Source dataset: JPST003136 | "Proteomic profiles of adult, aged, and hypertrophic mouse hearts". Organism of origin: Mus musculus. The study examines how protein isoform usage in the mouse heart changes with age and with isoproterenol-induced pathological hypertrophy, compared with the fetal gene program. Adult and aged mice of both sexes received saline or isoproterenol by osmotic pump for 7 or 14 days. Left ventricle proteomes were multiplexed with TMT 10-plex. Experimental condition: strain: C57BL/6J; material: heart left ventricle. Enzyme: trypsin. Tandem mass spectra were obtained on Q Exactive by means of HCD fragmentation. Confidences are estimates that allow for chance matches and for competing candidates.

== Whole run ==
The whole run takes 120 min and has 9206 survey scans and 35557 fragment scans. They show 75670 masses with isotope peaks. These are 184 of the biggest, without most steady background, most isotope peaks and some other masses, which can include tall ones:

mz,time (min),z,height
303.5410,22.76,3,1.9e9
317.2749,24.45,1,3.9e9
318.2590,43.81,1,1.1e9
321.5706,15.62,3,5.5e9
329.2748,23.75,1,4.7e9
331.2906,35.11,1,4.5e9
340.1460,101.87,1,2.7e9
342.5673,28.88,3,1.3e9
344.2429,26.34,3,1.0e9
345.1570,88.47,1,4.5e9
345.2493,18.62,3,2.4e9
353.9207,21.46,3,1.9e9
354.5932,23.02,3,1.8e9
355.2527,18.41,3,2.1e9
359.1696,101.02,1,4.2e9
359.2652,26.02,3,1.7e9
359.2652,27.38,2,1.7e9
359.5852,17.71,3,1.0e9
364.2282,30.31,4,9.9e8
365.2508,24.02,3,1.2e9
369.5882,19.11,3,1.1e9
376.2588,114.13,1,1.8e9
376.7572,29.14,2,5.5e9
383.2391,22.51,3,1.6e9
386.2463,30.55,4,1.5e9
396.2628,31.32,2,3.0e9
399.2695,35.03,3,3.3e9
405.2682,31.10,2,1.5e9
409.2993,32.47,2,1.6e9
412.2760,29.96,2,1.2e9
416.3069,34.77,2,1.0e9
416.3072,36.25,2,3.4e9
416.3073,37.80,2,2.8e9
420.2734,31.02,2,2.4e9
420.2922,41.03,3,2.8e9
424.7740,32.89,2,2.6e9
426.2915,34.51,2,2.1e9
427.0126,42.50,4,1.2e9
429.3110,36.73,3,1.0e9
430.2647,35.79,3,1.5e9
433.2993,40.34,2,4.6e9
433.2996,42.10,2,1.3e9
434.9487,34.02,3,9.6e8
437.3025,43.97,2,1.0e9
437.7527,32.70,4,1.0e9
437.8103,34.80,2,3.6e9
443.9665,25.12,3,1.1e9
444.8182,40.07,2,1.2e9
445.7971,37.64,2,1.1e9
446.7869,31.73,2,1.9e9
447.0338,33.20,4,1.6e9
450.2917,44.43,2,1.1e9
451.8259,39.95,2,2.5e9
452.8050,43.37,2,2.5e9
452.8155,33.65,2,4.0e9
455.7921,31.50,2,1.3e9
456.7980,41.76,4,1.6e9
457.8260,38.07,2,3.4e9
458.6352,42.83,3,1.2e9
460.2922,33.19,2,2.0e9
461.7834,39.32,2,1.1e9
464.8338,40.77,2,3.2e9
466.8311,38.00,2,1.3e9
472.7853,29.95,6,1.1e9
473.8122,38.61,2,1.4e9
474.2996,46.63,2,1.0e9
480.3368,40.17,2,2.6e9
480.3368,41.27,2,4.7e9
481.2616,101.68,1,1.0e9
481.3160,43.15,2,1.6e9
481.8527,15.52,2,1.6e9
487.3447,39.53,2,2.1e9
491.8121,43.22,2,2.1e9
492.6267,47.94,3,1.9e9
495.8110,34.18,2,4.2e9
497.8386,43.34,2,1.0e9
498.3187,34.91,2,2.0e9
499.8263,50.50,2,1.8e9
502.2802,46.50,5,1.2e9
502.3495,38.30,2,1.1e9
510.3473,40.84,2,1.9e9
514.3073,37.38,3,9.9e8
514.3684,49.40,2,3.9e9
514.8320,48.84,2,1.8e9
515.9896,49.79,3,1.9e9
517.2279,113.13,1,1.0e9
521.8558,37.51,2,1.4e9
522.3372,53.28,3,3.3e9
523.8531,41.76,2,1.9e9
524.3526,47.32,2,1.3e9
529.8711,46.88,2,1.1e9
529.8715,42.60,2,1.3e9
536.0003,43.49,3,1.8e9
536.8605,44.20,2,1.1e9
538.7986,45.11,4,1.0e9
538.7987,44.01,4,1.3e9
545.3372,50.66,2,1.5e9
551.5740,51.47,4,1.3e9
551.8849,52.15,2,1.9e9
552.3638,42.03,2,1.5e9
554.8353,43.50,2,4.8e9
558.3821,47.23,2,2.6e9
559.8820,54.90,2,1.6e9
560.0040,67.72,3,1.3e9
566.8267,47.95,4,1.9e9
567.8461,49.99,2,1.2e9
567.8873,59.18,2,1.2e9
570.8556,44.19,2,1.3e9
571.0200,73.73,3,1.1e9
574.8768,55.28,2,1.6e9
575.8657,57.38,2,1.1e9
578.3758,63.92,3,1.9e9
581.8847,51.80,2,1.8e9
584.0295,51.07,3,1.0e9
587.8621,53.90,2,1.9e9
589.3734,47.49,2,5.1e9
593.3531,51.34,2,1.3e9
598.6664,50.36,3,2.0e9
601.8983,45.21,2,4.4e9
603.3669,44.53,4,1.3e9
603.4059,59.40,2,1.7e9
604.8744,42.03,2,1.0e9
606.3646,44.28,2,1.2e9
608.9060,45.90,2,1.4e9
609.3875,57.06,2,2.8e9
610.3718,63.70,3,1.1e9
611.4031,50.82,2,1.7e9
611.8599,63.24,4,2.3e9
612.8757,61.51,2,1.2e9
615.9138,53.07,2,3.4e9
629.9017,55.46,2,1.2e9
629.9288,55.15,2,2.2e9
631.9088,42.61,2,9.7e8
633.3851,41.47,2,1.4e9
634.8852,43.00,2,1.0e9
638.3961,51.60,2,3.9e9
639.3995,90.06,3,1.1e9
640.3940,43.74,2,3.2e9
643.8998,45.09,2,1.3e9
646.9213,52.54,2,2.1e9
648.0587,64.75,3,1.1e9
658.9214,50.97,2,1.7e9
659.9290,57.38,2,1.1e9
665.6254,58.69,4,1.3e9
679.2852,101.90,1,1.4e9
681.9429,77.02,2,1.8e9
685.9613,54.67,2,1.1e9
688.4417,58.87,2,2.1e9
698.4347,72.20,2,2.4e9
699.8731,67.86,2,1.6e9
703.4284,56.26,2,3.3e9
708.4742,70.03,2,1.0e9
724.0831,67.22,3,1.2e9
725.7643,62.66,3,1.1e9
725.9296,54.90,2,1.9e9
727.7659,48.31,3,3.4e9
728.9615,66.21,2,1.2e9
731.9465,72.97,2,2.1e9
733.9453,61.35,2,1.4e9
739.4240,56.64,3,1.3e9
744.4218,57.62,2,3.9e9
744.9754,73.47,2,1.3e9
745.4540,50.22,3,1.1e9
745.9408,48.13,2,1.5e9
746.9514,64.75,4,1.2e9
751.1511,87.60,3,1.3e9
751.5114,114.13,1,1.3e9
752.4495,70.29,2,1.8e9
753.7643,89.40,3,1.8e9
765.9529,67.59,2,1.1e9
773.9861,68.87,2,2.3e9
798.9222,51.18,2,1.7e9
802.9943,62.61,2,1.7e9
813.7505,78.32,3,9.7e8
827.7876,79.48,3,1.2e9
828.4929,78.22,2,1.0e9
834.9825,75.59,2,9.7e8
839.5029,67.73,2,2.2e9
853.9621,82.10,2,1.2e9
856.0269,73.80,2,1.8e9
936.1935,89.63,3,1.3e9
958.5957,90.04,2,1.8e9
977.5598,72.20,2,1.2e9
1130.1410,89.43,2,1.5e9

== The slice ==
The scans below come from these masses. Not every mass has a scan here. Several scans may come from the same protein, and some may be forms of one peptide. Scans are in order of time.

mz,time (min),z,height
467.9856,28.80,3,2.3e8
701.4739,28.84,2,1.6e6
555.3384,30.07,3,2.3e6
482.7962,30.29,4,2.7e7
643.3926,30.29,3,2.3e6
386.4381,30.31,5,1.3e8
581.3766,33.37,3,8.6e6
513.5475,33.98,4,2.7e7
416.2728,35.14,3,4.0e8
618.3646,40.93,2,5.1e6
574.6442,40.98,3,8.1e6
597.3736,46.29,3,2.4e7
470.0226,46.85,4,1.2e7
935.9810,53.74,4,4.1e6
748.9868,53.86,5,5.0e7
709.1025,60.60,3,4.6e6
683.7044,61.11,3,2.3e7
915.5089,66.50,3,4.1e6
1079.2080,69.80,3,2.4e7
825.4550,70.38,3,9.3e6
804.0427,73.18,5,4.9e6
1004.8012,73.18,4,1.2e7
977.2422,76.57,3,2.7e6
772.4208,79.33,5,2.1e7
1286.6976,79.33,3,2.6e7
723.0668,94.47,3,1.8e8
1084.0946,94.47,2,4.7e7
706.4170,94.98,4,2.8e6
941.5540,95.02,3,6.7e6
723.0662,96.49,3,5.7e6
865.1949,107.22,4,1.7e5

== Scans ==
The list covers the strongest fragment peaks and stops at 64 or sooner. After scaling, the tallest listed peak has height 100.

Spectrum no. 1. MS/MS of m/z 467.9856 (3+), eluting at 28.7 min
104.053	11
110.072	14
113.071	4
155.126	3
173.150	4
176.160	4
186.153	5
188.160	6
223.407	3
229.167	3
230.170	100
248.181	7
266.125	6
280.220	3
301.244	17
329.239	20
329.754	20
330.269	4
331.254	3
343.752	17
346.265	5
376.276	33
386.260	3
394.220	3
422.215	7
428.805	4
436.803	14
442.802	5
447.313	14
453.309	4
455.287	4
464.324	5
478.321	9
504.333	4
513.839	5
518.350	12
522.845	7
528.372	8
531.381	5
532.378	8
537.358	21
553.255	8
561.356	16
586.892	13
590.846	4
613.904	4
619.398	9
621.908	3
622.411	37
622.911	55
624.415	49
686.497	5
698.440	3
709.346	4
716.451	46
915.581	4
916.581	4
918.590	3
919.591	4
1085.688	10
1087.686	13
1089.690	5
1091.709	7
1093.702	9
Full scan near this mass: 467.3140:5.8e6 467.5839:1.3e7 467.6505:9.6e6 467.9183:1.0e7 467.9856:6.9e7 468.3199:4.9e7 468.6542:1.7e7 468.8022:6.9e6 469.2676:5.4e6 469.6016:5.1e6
Assigned peaks: 376.276 y1, 447.313 y2, 518.350 y3, 619.398 y4, 716.451 y5, 537.358 y6^2, 329.239 b1, 686.497 b2, 343.752 b2^2, 442.802 b4^2, 478.321 b5^2, 513.839 b6^2, 698.440 y5-18, 301.244 a1, 230.170 cleaved tag
Best match: (+229.16)-VK(+229.16)PTAAK(+229.16) (near certain)

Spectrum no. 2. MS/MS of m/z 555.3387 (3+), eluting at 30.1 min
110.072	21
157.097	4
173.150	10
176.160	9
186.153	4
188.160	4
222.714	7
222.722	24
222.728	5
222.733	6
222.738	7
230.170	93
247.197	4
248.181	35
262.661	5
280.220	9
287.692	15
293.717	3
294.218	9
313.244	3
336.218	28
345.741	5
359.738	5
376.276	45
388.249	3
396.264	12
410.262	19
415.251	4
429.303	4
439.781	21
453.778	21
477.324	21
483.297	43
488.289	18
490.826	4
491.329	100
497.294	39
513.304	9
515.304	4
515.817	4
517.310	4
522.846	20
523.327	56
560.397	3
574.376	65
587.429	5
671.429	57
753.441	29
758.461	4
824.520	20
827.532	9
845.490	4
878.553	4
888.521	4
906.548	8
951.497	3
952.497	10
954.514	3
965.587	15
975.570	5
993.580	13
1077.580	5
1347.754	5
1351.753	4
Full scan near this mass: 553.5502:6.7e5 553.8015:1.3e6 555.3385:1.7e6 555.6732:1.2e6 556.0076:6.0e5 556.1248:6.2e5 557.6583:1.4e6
Assigned peaks: 376.276 y1, 477.324 y2, 574.376 y3, 287.692 y3^2, 671.429 y4, 336.218 y4^2, 758.461 y5, 845.490 y6, 1077.580 y8, 587.429 b1, 294.218 b1^2, 359.738 b2^2, 410.262 b3^2, 906.548 b4, 453.778 b4^2, 993.580 b5, 497.294 b5^2, 975.570 b5-18, 488.289 b5-18^2, 878.553 a4, 965.587 a5, 230.170 cleaved tag
Best match: (+229.16)-K(+229.16)MTSSPPTK(+229.16) (near certain)

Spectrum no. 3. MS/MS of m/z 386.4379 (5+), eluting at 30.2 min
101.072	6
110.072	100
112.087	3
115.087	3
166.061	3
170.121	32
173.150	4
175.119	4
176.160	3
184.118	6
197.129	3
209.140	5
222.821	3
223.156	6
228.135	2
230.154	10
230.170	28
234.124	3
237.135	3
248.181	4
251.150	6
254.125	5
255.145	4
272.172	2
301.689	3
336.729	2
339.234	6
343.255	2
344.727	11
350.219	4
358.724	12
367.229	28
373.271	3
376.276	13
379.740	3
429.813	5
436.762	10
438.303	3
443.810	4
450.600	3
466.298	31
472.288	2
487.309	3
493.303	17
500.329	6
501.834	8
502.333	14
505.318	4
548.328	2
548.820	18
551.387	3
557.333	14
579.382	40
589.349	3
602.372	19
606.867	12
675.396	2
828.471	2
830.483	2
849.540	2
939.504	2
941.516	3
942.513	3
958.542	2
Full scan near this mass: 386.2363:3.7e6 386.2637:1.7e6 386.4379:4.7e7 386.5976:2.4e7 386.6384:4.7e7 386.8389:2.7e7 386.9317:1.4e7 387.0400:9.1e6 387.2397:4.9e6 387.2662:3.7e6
Assigned peaks: 376.276 y1, 505.318 y2, 602.372 y3, 301.689 y3^2, 379.740 y4^2, 436.762 y5^2, 493.303 y6^2, 557.333 y7^2, 606.867 y8^2, 675.396 y9^2, 450.600 y9^3, 367.229 b1, 184.118 b1^2, 466.298 b2, 579.382 b3, 358.724 b4^2, 472.288 b6^2, 487.309 y2-18, 548.328 y7-18^2, 548.820 y7-17^2, 339.234 a1, 438.303 a2, 551.387 a3, 209.140 internal-HV-28, 223.156 internal-LH-28, 228.135 internal-VQ, 237.135 internal-HV, 251.150 internal-LH, 350.219 internal-VLH, 101.072 imm(Q), 110.072 imm(H), 112.087 imm(R-17), 230.170 cleaved tag
Best match: (+229.16)-HVLHVQLNRPEK(+229.16) (near certain)

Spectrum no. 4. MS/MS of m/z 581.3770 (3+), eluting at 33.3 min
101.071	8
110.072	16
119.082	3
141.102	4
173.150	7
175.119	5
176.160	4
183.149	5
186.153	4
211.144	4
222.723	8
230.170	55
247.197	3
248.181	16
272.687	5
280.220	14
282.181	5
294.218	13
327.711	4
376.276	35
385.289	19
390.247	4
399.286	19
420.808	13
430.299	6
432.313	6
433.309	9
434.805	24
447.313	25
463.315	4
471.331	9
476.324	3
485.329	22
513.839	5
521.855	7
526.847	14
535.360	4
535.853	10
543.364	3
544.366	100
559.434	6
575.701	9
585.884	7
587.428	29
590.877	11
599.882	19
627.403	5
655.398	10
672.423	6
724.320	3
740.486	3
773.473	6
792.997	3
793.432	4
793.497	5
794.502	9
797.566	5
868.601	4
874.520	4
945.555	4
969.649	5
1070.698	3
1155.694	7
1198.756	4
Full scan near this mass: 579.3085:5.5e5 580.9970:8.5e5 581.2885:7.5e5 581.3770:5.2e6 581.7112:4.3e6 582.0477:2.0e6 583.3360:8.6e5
Assigned peaks: 376.276 y1, 447.313 y2, 544.366 y3, 272.687 y3^2, 672.423 y4, 773.473 y5, 874.520 y6, 945.555 y7, 1155.694 y9, 587.428 b1, 294.218 b1^2, 797.566 b3, 399.286 b3^2, 868.601 b4, 434.805 b4^2, 969.649 b5, 485.329 b5^2, 1070.698 b6, 535.853 b6^2, 1198.756 b7, 599.882 b7^2, 655.398 y4-17, 476.324 b5-18^2, 526.847 b6-18^2, 590.877 b7-18^2, 559.434 a1, 575.701 p-17^3, 183.149 internal-PL-28, 211.144 internal-PL, 282.181 internal-PLA, 101.071 imm(Q), 230.170 cleaved tag
Best match: (+229.16)-K(+229.16)PLATTQPAK(+229.16) (near certain)

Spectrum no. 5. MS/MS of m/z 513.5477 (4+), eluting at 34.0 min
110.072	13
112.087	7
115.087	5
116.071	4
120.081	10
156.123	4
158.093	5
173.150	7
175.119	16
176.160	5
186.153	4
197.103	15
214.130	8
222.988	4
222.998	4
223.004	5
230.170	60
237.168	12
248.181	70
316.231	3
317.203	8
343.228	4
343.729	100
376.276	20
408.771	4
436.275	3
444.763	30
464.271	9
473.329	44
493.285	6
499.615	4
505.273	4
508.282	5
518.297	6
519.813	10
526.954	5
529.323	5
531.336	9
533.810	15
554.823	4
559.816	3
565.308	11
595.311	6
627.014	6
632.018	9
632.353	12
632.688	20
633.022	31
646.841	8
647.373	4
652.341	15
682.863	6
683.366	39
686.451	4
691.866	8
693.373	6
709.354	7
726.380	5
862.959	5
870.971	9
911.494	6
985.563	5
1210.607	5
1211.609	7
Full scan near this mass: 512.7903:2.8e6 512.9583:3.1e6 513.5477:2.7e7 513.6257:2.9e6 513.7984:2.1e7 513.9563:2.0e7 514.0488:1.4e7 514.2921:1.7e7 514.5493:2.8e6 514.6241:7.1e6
Assigned peaks: 376.276 y1, 473.329 y2, 237.168 y2^2, 686.451 y4, 343.729 y4^2, 444.763 y6^2, 985.563 y7, 493.285 y7^2, 317.203 b1, 464.271 b2, 595.311 b3, 709.354 b4, 533.810 b5^2, 683.366 b8^2, 526.954 b10^3, 436.275 a2, 214.130 internal-GR, 112.087 imm(R-17), 120.081 imm(F), 230.170 cleaved tag
Best match: (+229.16)-SFMNK(+229.16)PSDGRPK(+229.16) (near certain)

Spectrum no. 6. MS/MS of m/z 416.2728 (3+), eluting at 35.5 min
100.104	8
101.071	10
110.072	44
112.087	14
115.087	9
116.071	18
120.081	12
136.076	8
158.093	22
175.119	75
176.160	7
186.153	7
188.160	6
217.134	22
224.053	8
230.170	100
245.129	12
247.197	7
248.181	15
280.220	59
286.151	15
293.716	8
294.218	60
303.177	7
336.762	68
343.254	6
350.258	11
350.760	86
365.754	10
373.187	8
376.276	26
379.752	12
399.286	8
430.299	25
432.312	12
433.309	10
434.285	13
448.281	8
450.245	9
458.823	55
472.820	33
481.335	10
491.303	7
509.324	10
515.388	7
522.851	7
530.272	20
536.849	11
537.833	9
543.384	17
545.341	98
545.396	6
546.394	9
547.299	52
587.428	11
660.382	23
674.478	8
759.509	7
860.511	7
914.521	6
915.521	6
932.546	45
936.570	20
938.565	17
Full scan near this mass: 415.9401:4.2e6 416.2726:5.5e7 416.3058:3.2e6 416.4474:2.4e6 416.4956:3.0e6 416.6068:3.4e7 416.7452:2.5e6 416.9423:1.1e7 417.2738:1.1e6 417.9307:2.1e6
Assigned peaks: -
Best match: not identified

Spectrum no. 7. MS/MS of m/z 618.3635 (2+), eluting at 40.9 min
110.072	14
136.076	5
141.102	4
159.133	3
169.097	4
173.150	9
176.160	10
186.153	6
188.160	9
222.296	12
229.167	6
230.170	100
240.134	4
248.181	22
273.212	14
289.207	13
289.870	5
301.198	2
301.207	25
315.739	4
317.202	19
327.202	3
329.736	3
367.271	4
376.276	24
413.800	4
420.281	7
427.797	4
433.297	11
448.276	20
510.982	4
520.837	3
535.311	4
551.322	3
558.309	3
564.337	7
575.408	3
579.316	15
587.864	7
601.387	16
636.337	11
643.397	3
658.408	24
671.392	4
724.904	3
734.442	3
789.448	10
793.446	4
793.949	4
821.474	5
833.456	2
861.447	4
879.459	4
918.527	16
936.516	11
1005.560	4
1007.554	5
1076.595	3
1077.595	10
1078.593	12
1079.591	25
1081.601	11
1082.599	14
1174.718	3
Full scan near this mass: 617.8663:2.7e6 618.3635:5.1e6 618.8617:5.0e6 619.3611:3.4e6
Assigned peaks: 376.276 y1, 433.297 y2, 564.337 y3, 734.442 y5, 821.474 y6, 918.527 y7, 317.202 b1, 558.309 b4, 671.392 b5, 289.207 a1, 643.397 a5, 230.170 cleaved tag
Best match: (+229.16)-SPSGLMGK(+229.16) isolated at M+1 (near certain)

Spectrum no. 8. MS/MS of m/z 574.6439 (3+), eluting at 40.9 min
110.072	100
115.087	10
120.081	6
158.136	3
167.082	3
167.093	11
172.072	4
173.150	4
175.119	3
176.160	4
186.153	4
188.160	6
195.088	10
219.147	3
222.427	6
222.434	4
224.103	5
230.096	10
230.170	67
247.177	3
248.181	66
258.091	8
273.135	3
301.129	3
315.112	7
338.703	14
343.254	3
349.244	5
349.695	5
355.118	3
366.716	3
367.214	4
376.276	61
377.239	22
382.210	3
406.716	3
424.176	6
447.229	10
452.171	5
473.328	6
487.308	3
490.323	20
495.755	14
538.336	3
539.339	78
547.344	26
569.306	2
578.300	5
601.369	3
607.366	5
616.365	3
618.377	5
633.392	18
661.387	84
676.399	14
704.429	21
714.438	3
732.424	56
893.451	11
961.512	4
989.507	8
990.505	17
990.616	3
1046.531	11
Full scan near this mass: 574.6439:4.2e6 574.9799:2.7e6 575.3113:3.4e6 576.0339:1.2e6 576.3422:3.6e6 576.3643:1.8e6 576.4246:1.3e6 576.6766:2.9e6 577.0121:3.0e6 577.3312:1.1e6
Assigned peaks: 376.276 y1, 539.339 y2, 676.399 y3, 338.703 y3^2, 367.214 y4^2, 893.451 y5, 447.229 y5^2, 990.505 y6, 495.755 y6^2, 377.239 b1, 490.323 b2, 547.344 b3, 661.387 b4, 732.424 b5, 989.507 b7, 1046.531 b8, 349.244 a1, 633.392 a4, 704.429 a5, 961.512 a7, 167.093 internal-GH-28, 172.072 internal-GN, 195.088 internal-GH, 230.096 internal-PC(+57.02)-28, 258.091 internal-PC(+57.02), 273.135 internal-HY-28, 301.129 internal-HY, 315.112 internal-PC(+57.02)G, 355.118 internal-C(+57.02)GH, 452.171 internal-PC(+57.02)GH, 110.072 imm(H), 120.081 imm(F), 230.170 cleaved tag
Best match: (+229.16)-FLGNAPC(+57.02)GHYK(+229.16) (near certain)

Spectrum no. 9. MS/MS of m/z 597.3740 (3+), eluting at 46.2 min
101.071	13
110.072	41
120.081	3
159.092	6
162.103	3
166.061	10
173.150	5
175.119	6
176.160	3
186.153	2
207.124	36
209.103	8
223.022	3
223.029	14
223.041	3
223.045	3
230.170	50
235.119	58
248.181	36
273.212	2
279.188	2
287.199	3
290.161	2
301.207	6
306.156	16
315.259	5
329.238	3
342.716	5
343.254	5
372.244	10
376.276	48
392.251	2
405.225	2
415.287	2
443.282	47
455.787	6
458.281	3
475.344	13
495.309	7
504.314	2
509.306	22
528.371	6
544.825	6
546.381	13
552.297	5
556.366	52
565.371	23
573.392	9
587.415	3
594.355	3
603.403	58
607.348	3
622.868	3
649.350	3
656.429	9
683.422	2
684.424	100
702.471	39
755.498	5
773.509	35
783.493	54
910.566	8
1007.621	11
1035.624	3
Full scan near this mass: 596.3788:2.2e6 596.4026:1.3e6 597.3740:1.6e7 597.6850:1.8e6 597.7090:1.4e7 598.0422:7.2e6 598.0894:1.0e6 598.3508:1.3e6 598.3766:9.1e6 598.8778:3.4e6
Assigned peaks: 376.276 y1, 475.344 y2, 546.381 y3, 603.403 y4, 702.471 y5, 773.509 y6, 910.566 y7, 455.787 y7^2, 1007.621 y8, 504.314 y8^2, 301.207 b1, 372.244 b2, 443.282 b3, 556.366 b4, 684.424 b5, 783.493 b6, 509.306 b8^2, 544.825 b9^2, 594.355 b10^2, 622.868 b11^2, 528.371 y3-18, 273.212 a1, 415.287 a3, 656.429 a5, 755.498 a6, 207.124 internal-PH-28, 209.103 internal-HA, 235.119 internal-PH, 306.156 internal-PHA, 405.225 internal-VPHA, 101.071 imm(Q), 110.072 imm(H), 230.170 cleaved tag
Best match: (+229.16)-AAALQVPHAVGAVK(+229.16) (near certain)

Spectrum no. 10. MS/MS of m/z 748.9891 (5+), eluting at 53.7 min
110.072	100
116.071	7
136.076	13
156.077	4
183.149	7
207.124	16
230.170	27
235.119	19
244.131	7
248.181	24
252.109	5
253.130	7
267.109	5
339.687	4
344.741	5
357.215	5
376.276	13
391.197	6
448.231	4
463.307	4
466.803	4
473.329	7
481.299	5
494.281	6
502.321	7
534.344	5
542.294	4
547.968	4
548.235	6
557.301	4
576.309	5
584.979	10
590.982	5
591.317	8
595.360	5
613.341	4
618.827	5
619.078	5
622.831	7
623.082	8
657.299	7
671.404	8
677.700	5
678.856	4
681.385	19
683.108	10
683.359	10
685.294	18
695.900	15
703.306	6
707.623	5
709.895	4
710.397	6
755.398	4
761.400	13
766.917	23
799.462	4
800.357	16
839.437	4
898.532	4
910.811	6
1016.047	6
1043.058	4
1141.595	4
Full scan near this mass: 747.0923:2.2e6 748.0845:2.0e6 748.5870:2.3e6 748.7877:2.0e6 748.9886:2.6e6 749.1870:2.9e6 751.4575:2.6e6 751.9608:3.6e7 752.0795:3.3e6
Assigned peaks: 116.071 y1, 253.130 y2, 703.306 y6, 800.357 y7, 344.741 b2^2, 466.803 b4^2, 502.321 b5^2, 595.360 b6^2, 681.385 b8^2, 709.895 b9^2, 766.917 b10^2, 557.301 b11^3, 590.982 b12^3, 1016.047 b14^2, 677.700 b14^3, 1141.595 b16^2, 761.400 b16^3, 839.437 b18^3, 235.119 y2-18, 685.294 y6-18, 252.109 internal-NH, 267.109 internal-EH, 448.231 internal-NPHV, 548.235 internal-PTGYE, 110.072 imm(H), 136.076 imm(Y), 230.170 cleaved tag, 591.317 b12^3 iso1, 710.397 b9^2 iso1
Best match: (+229.16)-TK(+229.16)PFAWGDGNHTLFHNPHVNPLPTGYEHP isolated at M+2 (very likely)

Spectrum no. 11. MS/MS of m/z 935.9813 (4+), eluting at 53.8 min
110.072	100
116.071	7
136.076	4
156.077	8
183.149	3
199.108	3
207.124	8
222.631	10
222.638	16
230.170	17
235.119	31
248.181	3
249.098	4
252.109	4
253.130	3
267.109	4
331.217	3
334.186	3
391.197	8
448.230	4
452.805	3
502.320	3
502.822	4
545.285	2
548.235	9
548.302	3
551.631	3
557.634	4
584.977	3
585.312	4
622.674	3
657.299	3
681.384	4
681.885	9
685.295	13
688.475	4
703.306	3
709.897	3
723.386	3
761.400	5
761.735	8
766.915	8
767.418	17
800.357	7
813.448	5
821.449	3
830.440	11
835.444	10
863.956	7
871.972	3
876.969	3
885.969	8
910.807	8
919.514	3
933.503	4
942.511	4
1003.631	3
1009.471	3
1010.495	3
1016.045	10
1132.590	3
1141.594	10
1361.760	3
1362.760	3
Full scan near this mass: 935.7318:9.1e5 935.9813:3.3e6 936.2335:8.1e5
Assigned peaks: 116.071 y1, 253.130 y2, 703.306 y6, 800.357 y7, 1010.495 y9, 331.217 b1, 688.475 b2, 1003.631 b5, 502.320 b5^2, 1361.760 b8, 681.384 b8^2, 709.897 b9^2, 766.915 b10^2, 835.444 b11^2, 885.969 b12^2, 942.511 b13^2, 1016.045 b14^2, 723.386 b15^3, 1141.594 b16^2, 761.400 b16^3, 235.119 y2-18, 685.295 y6-18, 876.969 b12-18^2, 933.503 b13-18^2, 1132.590 b16-18^2, 199.108 internal-PT, 249.098 internal-EH-18, 252.109 internal-NH, 267.109 internal-EH, 334.186 internal-PHV, 448.230 internal-NPHV, 545.285 internal-PHVNP, 548.235 internal-PTGYE, 110.072 imm(H), 136.076 imm(Y), 230.170 cleaved tag, 502.822 b5^2 iso1, 681.885 b8^2 iso1, 761.735 b16^3 iso1, 767.418 b10^2 iso1, 1362.760 b8 iso1
Best match: (+229.16)-TK(+229.16)PFAWGDGNHTLFHNPHVNPLPTGYEHP isolated at M+2 (very likely)

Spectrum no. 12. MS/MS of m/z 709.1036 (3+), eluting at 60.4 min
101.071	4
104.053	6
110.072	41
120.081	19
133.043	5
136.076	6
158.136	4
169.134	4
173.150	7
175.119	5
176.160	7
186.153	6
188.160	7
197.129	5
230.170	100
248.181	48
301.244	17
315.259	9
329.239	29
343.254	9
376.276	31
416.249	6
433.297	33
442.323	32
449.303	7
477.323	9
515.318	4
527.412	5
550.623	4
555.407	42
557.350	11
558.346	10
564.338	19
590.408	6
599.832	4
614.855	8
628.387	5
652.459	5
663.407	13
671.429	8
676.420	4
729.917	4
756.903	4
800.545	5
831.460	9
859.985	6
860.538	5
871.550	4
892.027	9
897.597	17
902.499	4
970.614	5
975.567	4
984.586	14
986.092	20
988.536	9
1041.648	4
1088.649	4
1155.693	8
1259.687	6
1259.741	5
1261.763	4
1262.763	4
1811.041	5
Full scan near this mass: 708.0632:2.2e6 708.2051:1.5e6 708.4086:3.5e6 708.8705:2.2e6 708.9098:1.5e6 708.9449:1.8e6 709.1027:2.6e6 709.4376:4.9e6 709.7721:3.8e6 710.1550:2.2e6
Assigned peaks: 376.276 y1, 477.323 y2, 590.408 y3, 800.545 y5, 897.597 y6, 449.303 y6^2, 892.027 y14^2, 343.254 b1, 558.346 b4, 671.429 b5, 831.460 b6, 614.855 b9^2, 315.259 a1, 101.071 imm(Q), 133.043 imm(C(cam)), 230.170 cleaved tag
Best match: (+229.16)-LSGALC(+57.02)LQRPPLITK(+229.16) (near certain)

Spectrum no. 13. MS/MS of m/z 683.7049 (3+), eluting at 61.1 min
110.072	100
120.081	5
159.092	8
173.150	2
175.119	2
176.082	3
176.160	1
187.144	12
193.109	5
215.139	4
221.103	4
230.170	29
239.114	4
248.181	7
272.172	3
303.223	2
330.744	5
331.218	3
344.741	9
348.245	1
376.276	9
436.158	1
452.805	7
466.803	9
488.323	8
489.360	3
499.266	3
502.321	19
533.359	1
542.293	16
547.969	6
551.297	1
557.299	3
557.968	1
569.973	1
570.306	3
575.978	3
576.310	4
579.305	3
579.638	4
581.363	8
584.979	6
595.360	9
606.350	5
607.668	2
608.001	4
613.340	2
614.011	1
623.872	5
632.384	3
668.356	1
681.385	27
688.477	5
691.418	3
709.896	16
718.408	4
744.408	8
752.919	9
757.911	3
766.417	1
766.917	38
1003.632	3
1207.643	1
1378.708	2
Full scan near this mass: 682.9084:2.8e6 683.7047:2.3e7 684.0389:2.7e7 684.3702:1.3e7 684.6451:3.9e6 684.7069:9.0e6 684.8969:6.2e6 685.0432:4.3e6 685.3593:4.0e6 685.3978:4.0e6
Assigned peaks: 331.218 b1, 688.477 b2, 344.741 b2^2, 466.803 b4^2, 1003.632 b5, 502.321 b5^2, 595.360 b6^2, 623.872 b7^2, 681.385 b8^2, 709.896 b9^2, 766.917 b10^2, 499.266 y4-18, 757.911 b10-18^2, 303.223 a1, 187.144 internal-TL-28, 215.139 internal-TL, 221.103 internal-HT-18, 239.114 internal-HT, 110.072 imm(H), 120.081 imm(F), 159.092 imm(W), 230.170 cleaved tag
Best match: (+229.16)-TK(+229.16)PFAWGDGNHTLF (near certain)

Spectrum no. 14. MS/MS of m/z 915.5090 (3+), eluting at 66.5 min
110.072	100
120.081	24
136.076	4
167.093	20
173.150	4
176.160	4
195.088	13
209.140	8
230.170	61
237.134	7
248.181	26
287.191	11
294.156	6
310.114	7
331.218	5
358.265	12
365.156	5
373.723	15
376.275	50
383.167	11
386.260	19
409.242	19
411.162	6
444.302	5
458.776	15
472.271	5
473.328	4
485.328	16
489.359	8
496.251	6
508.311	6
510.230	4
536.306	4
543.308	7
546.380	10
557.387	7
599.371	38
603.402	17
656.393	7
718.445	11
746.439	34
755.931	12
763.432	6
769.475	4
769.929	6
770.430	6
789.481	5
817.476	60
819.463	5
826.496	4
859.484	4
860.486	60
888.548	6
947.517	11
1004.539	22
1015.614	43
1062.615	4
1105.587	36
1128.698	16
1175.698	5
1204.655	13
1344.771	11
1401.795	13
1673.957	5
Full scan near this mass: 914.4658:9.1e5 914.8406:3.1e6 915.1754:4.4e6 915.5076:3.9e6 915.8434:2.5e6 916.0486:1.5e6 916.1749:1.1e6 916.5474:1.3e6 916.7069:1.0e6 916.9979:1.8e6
Assigned peaks: 376.275 y1, 489.359 y2, 546.380 y3, 603.402 y4, 763.432 y5, 860.486 y6, 947.517 y7, 1004.539 y8, 1105.587 y9, 1204.655 y10, 287.191 b1, 386.260 b2, 485.328 b3, 599.371 b4, 746.439 b5, 817.476 b6, 1015.614 b8, 1128.698 b9, 1344.771 b11, 1401.795 b12, 769.929 b13^2, 819.463 b14^2, 358.265 a2, 718.445 a5, 789.481 a6, 167.093 internal-GH-28, 195.088 internal-GH, 209.140 internal-HV-28, 237.134 internal-HV, 294.156 internal-GHV, 310.114 internal-DGH, 411.162 internal-TDGH, 110.072 imm(H), 120.081 imm(F), 230.170 cleaved tag, 770.430 b13^2 iso1
Best match: (+229.16)-GVVNFAVVITDGHVTGSPC(+57.02)GGIK(+229.16) isolated at M+2 (near certain)

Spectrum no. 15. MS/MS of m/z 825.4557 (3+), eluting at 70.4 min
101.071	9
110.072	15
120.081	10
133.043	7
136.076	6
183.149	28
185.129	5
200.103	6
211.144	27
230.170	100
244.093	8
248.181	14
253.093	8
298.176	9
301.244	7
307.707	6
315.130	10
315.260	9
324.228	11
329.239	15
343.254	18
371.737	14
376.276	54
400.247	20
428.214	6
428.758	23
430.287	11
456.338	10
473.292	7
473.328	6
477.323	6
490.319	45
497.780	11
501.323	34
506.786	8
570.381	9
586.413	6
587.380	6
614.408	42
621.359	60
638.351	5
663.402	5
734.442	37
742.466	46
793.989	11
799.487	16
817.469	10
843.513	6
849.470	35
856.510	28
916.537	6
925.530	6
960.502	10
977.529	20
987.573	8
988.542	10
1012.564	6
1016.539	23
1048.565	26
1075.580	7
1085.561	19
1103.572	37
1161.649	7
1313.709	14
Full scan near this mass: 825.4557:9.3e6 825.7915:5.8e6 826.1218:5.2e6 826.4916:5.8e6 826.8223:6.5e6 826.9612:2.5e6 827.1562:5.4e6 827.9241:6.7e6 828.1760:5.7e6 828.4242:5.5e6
Assigned peaks: 376.276 y1, 490.319 y2, 621.359 y3, 734.442 y4, 849.470 y5, 977.529 y6, 1048.565 y7, 1161.649 y8, 329.239 b1, 430.287 b2, 501.323 b3, 614.408 b4, 742.466 b5, 799.487 b6, 856.510 b7, 1016.539 b8, 1103.572 b9, 1313.709 b11, 473.292 y2-17, 960.502 y6-17, 1085.561 b9-18, 301.244 a1, 473.328 a3, 586.413 a4, 988.542 a8, 1075.580 a9, 183.149 internal-PL-28, 185.129 internal-AL, 200.103 internal-AQ, 211.144 internal-PL, 244.093 internal-QD, 298.176 internal-SPL, 315.130 internal-AQD, 324.228 internal-PLL, 428.214 internal-LAQD, 638.351 internal-PLLAQD, 101.071 imm(Q), 133.043 imm(C(cam)), 230.170 cleaved tag
Best match: (+229.16)-VTALQGGC(+57.02)SPLLAQDIMNK(+229.16) (near certain)

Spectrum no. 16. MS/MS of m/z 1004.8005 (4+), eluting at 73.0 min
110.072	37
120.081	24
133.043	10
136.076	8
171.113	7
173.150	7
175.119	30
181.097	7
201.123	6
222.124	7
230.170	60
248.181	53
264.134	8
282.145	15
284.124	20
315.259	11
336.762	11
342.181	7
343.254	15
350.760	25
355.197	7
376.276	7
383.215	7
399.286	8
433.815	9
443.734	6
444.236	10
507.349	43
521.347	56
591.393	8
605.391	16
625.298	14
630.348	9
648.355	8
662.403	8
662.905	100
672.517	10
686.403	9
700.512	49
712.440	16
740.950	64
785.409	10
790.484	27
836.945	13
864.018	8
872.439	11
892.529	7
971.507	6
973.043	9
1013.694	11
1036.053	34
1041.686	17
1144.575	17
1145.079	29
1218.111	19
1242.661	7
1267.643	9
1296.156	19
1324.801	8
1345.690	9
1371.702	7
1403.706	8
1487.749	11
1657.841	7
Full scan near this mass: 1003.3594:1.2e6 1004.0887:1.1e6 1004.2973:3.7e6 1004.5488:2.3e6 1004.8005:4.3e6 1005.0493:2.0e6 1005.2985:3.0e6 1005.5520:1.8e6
Assigned peaks: 175.119 y1, 630.348 y11^2, 836.945 y15^2, 1036.053 y19^2, 1144.575 y21^2, 1218.111 y22^2, 1267.643 y23^2, 1296.156 y24^2, 1345.690 y25^2, 1657.841 y31^2, 343.254 b1, 700.512 b2, 350.760 b2^2, 399.286 b3^2, 1041.686 b5, 521.347 b5^2, 605.391 b7^2, 1324.801 b8, 662.905 b8^2, 712.440 b9^2, 740.950 b10^2, 790.484 b11^2, 864.018 b12^2, 892.529 b13^2, 785.409 y6-17, 872.439 y7-17, 971.507 y8-17, 1242.661 y11-17, 1371.702 y12-17, 315.259 a1, 672.517 a2, 1013.694 a5, 171.113 internal-VA, 201.123 internal-TV, 284.124 internal-PAD, 342.181 internal-PPF, 355.197 internal-AVSP, 625.298 internal-PPFPAD, 120.081 imm(F), 133.043 imm(C(cam)), 230.170 cleaved tag, 1145.079 y21^2 iso1
Best match: (+229.16)-LK(+229.16)PPFPADVGVFGC(+57.02)PTTVANVETVAVSPTIC(+57.02)RR isolated at M+2 (very likely)

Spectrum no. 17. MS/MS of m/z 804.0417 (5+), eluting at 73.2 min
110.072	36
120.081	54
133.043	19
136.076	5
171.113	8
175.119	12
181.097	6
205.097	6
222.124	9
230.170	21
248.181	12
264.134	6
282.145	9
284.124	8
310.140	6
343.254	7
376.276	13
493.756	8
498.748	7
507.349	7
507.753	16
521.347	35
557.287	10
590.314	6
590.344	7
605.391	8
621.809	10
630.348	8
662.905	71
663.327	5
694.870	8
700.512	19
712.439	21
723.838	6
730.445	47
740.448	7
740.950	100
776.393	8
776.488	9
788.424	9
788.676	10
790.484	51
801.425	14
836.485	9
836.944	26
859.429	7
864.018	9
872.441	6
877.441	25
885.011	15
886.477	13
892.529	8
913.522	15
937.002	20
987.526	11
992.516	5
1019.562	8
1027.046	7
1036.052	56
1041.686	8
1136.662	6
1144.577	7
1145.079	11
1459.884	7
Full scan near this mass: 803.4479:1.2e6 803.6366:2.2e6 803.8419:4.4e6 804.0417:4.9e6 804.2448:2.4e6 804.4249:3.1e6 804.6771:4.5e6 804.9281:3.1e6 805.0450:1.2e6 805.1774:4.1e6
Assigned peaks: 175.119 y1, 630.348 y11^2, 694.870 y12^2, 801.425 y14^2, 836.944 y15^2, 886.477 y16^2, 937.002 y17^2, 987.526 y18^2, 1036.052 y19^2, 1144.577 y21^2, 343.254 b1, 700.512 b2, 1041.686 b5, 521.347 b5^2, 605.391 b7^2, 662.905 b8^2, 712.439 b9^2, 740.950 b10^2, 790.484 b11^2, 864.018 b12^2, 892.529 b13^2, 872.441 y7-17, 1027.046 y19-18^2, 171.113 internal-VA, 205.097 internal-FG, 284.124 internal-PAD, 120.081 imm(F), 133.043 imm(C(cam)), 230.170 cleaved tag, 1145.079 y21^2 iso1
Best match: (+229.16)-LK(+229.16)PPFPADVGVFGC(+57.02)PTTVANVETVAVSPTIC(+57.02)RR isolated at M+2 (near certain)

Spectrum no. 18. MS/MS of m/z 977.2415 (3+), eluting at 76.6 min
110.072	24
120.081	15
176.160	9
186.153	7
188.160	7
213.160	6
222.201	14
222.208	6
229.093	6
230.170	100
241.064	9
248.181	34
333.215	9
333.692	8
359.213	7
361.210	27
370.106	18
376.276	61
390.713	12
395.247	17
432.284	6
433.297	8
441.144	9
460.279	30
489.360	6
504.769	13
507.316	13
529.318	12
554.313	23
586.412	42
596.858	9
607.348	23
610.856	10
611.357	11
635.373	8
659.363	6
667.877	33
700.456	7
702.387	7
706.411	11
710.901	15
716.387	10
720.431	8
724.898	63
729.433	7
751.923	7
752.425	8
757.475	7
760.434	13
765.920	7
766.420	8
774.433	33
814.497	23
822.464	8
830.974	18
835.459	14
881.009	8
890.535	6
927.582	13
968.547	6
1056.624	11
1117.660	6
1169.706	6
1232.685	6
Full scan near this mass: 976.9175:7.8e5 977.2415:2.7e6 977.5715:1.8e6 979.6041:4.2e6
Assigned peaks: 376.276 y1, 489.360 y2, 586.412 y3, 700.456 y4, 757.475 y5, 814.497 y6, 927.582 y7, 1056.624 y8, 1169.706 y9, 752.425 y19^3, 395.247 b3^2, 554.313 b6^2, 610.856 b7^2, 667.877 b8^2, 724.898 b9^2, 774.433 b10^2, 830.974 b11^2, 659.363 b8-17^2, 716.387 b9-17^2, 765.920 b10-17^2, 822.464 b11-17^2, 213.160 internal-VL, 229.093 internal-NN, 120.081 imm(F), 230.170 cleaved tag, 611.357 b7^2 iso1, 766.420 b10-17^2 iso1
Best match: (+229.16)-K(+229.16)SDFNGLNNVLVIELGGNPLK(+229.16) isolated at M+1 (near certain)

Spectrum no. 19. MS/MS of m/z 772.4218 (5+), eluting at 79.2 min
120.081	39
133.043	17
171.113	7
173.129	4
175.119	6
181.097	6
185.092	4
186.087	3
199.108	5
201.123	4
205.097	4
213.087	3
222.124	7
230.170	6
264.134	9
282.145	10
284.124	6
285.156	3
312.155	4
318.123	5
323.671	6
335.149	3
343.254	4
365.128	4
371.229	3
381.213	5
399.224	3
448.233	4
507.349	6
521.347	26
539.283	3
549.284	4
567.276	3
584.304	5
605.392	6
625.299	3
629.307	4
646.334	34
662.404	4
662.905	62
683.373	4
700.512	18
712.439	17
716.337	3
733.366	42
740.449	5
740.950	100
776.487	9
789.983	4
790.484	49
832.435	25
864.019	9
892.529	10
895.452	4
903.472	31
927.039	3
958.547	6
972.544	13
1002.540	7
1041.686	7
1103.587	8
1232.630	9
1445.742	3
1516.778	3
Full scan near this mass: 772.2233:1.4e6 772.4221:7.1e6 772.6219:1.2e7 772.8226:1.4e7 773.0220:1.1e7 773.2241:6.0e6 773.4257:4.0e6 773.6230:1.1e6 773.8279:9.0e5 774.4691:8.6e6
Assigned peaks: 175.119 y1, 335.149 y2, 448.233 y3, 549.284 y4, 646.334 y5, 323.671 y5^2, 733.366 y6, 832.435 y7, 903.472 y8, 1002.540 y9, 1103.587 y10, 1232.630 y11, 1445.742 y13, 1516.778 y14, 343.254 b1, 700.512 b2, 1041.686 b5, 521.347 b5^2, 605.392 b7^2, 662.905 b8^2, 712.439 b9^2, 740.950 b10^2, 790.484 b11^2, 864.019 b12^2, 892.529 b13^2, 972.544 b14^2, 318.123 y2-17, 629.307 y5-17, 716.337 y6-17, 171.113 internal-VA, 173.129 internal-TV-28, 181.097 internal-PT-18, 185.092 internal-SP, 186.087 internal-AN, 199.108 internal-PT, 201.123 internal-TV, 205.097 internal-FG, 284.124 internal-PAD, 285.156 internal-VAN, 365.128 internal-FGC(+57.02), 371.229 internal-TVAV, 399.224 internal-PTTV, 539.283 internal-PADVGV, 584.304 internal-PTTVAN, 625.299 internal-PPFPAD, 120.081 imm(F), 133.043 imm(C(cam)), 230.170 cleaved tag
Best match: (+229.16)-LK(+229.16)PPFPADVGVFGC(+57.02)PTTVANVETVAVSPTIC(+57.02)R (near certain)

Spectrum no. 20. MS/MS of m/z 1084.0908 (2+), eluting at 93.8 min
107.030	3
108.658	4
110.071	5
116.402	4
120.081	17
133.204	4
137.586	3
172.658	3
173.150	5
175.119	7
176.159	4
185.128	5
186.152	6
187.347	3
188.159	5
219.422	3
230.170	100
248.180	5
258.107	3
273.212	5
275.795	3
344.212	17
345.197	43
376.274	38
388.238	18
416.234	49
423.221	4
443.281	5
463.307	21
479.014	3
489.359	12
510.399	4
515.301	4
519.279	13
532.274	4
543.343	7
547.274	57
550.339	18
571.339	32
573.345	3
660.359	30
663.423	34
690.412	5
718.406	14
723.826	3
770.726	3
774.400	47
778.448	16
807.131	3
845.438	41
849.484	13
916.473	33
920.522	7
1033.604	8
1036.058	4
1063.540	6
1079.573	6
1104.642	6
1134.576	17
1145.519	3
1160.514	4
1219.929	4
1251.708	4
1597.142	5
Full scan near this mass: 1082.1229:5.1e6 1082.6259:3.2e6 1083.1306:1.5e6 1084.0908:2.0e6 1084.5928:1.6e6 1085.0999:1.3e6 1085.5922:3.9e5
Assigned peaks: 376.274 y1, 463.307 y2, 550.339 y3, 663.423 y4, 778.448 y5, 849.484 y6, 920.522 y7, 1033.604 y8, 1104.642 y9, 1251.708 y10, 345.197 b1, 416.234 b2, 547.274 b3, 660.359 b4, 774.400 b5, 845.438 b6, 916.473 b7, 1063.540 b8, 1134.576 b9, 388.238 a2, 519.279 a3, 185.128 internal-AL, 258.107 internal-AAD, 120.081 imm(F), 230.170 cleaved tag
Best match: (+229.16)-DAMLNAAFALAADISSK(+229.16) (very likely)

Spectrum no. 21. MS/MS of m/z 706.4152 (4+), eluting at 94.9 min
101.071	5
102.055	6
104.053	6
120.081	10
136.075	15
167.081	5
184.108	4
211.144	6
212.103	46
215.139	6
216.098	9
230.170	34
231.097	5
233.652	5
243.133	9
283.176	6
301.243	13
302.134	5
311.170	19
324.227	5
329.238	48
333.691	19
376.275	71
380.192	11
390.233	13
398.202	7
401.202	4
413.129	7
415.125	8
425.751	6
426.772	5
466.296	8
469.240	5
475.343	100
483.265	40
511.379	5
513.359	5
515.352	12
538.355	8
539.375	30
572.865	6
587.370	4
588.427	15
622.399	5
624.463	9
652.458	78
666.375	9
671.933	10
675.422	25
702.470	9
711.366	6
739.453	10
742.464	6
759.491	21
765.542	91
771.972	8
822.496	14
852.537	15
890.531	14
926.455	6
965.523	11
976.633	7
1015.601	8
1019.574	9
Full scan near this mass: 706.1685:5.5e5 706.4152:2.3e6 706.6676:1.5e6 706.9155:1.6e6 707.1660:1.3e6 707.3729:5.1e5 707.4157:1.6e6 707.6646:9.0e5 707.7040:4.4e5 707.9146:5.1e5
Assigned peaks: 376.275 y1, 515.352 y7^2, 572.865 y8^2, 622.399 y9^2, 671.933 y10^2, 771.972 y12^2, 822.496 y13^2, 329.238 b1, 466.296 b2, 233.652 b2^2, 666.375 b4, 333.691 b4^2, 390.233 b5^2, 425.751 b6^2, 965.523 b7, 483.265 b7^2, 301.243 a1, 302.134 internal-TEA, 401.202 internal-TEAV, 102.055 imm(E), 230.170 cleaved tag
Best match: (+229.16)-VHAELADVLTEAVVDSILAIRK(+229.16) isolated at M+2 (very likely)
Likely also present: (+229.16)-VPLLLPNVSALESQIEMGNIVK(+229.16)/4 at m/z 706.42, with 475.343 y2, 539.375 b3, 588.427 y3, 652.458 b4, 702.470 y4, 759.491 y5, 765.542 b5, 890.531 y6, 976.633 b7, 1019.574 y7

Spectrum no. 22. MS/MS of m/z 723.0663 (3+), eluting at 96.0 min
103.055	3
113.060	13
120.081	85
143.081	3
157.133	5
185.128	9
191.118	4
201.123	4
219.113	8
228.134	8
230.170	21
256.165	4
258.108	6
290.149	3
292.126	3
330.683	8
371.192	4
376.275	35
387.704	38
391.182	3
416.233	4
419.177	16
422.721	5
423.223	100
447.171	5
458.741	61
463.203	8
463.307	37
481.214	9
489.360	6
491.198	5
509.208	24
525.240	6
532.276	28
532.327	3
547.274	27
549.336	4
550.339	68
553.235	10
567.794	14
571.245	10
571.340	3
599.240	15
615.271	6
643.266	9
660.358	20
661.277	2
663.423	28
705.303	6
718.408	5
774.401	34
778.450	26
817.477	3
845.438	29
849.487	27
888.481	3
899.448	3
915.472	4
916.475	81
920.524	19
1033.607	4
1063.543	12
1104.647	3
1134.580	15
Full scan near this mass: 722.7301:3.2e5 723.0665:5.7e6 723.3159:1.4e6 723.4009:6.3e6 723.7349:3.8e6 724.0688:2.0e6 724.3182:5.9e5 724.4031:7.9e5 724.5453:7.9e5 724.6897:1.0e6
Same neutral mass as scan 20, in a different charge state, but 2 min later. Shared peaks include scan 20's y2, y3, y4, y5, y6, y7, y8 and y9.
Assigned peaks: 376.275 y1, 463.307 y2, 550.339 y3, 663.423 y4, 778.450 y5, 849.487 y6, 920.524 y7, 1033.607 y8, 1104.647 y9, 416.233 b2, 547.274 b3, 660.358 b4, 774.401 b5, 845.438 b6, 916.475 b7, 1063.543 b8, 1134.580 b9, 532.327 y3-18, 899.448 b7-17, 888.481 a7, 143.081 internal-AA, 157.133 internal-AL-28, 185.128 internal-AL, 191.118 internal-AF-28, 201.123 internal-IS, 219.113 internal-AF, 228.134 internal-LN, 256.165 internal-ALA, 258.108 internal-AAD, 290.149 internal-AAF, 371.192 internal-LAAD, 120.081 imm(F), 230.170 cleaved tag
Best match: (+229.16)-DAMLNAAFALAADISSK(+229.16) (near certain)

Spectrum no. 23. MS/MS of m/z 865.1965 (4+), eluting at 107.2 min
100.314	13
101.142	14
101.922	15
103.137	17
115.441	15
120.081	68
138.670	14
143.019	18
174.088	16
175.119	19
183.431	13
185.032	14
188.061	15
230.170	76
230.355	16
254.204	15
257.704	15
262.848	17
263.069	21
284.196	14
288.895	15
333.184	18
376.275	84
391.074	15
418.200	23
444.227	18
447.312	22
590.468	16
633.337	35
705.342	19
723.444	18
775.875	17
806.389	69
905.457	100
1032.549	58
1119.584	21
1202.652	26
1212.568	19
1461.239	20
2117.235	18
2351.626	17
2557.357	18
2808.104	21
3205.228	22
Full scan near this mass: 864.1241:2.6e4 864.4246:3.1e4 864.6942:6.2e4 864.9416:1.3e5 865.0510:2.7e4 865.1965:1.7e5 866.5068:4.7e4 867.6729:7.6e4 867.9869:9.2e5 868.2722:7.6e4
Assigned peaks: 175.119 y1, 633.337 y5, 1032.549 y10, 1202.652 y12, 705.342 b4, 806.389 b5, 905.457 b6, 284.196 internal-ALV, 120.081 imm(F), 230.170 cleaved tag
Best match: (+229.16)-SVC(+57.02)ETVLM(+15.99)DFDALVQAQTGLGTAAVIVMDR isolated at M+2 (toss-up)

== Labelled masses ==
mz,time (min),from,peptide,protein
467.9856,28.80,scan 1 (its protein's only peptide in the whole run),(+229.16)-VK(+229.16)PTAAK(+229.16),Trdn (rests on one peptide)
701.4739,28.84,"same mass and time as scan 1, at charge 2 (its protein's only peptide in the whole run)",(+229.16)-VK(+229.16)PTAAK(+229.16),Trdn (rests on one peptide)
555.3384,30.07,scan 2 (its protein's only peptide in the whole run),(+229.16)-K(+229.16)MTSSPPTK(+229.16),Grsf1 (rests on one peptide)
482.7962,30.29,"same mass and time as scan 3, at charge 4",(+229.16)-HVLHVQLNRPEK(+229.16),Ech1
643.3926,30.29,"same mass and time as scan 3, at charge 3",(+229.16)-HVLHVQLNRPEK(+229.16),Ech1
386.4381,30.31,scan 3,(+229.16)-HVLHVQLNRPEK(+229.16),Ech1
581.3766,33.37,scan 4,(+229.16)-K(+229.16)PLATTQPAK(+229.16),Map4
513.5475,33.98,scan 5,(+229.16)-SFMNK(+229.16)PSDGRPK(+229.16),Ndufv1
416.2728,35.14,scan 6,unlabelled,-
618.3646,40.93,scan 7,(+229.16)-SPSGLMGK(+229.16) isolated at M+1,Map4
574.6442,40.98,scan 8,(+229.16)-FLGNAPC(+57.02)GHYK(+229.16),Mrpl46
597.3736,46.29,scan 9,(+229.16)-AAALQVPHAVGAVK(+229.16),Map4
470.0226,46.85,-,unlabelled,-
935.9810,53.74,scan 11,(+229.16)-TK(+229.16)PFAWGDGNHTLFHNPHVNPLPTGYEHP isolated at M+2,Cox6a2
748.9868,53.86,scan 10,(+229.16)-TK(+229.16)PFAWGDGNHTLFHNPHVNPLPTGYEHP isolated at M+2,Cox6a2
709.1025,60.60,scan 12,(+229.16)-LSGALC(+57.02)LQRPPLITK(+229.16),Mrpl46
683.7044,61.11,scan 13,(+229.16)-TK(+229.16)PFAWGDGNHTLF,Cox6a2
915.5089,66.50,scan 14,(+229.16)-GVVNFAVVITDGHVTGSPC(+57.02)GGIK(+229.16) isolated at M+2,Col6a2
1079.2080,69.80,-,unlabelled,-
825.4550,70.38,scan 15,(+229.16)-VTALQGGC(+57.02)SPLLAQDIMNK(+229.16),Map4
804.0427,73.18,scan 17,(+229.16)-LK(+229.16)PPFPADVGVFGC(+57.02)PTTVANVETVAVSPTIC(+57.02)RR isolated at M+2,Ndufv1
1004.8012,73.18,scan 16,(+229.16)-LK(+229.16)PPFPADVGVFGC(+57.02)PTTVANVETVAVSPTIC(+57.02)RR isolated at M+2,Ndufv1
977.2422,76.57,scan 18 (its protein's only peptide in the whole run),(+229.16)-K(+229.16)SDFNGLNNVLVIELGGNPLK(+229.16) isolated at M+1,Dcn (rests on one peptide)
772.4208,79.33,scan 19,(+229.16)-LK(+229.16)PPFPADVGVFGC(+57.02)PTTVANVETVAVSPTIC(+57.02)R,Ndufv1
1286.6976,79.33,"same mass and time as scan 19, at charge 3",(+229.16)-LK(+229.16)PPFPADVGVFGC(+57.02)PTTVANVETVAVSPTIC(+57.02)R,Ndufv1
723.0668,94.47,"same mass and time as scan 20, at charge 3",(+229.16)-DAMLNAAFALAADISSK(+229.16),Ech1
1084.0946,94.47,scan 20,(+229.16)-DAMLNAAFALAADISSK(+229.16),Ech1
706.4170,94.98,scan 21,(+229.16)-VHAELADVLTEAVVDSILAIRK(+229.16) isolated at M+2,Cct6a
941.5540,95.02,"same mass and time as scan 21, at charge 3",(+229.16)-VHAELADVLTEAVVDSILAIRK(+229.16) isolated at M+2,Cct6a
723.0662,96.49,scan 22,(+229.16)-DAMLNAAFALAADISSK(+229.16),Ech1
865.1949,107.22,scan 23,(+229.16)-SVC(+57.02)ETVLM(+15.99)DFDALVQAQTGLGTAAVIVMDR isolated at M+2 (uncertain),"Ndufv1, if the peptide is right"

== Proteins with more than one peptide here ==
- Scans 3, 20 and 22: 2 peptides of Delta(3,5)-Delta(2,4)-dienoyl-CoA isomerase, mitochondrial (Ech1, O35459). These scans cover residues 65-76 and 250-266 of its 327 residues.
- Scans 4, 7, 9 and 15: 4 peptides of Microtubule-associated protein (Map4, A0A0G2JFH2). These scans cover residues 282-300, 333-346, 740-747 and 1134-1143 of its 1441 residues.
- Scans 5, 16, 17 and 19: 3 peptides of NADH dehydrogenase [ubiquinone] flavoprotein 1, mitochondrial (Ndufv1, Q91YT0). These scans cover residues 100-111 and 225-257 of its 464 residues. Scan 23 may belong here too.
- Scans 8 and 12: 2 peptides of Large ribosomal subunit protein mL46 (Mrpl46, Q9EQI8). These scans cover residues 45-59 and 202-212 of its 283 residues.
- Scans 10, 11 and 13: 2 peptides of Cytochrome c oxidase subunit 6A2, mitochondrial (Cox6a2, P43023). These scans cover residues 69-97 of its 97 residues.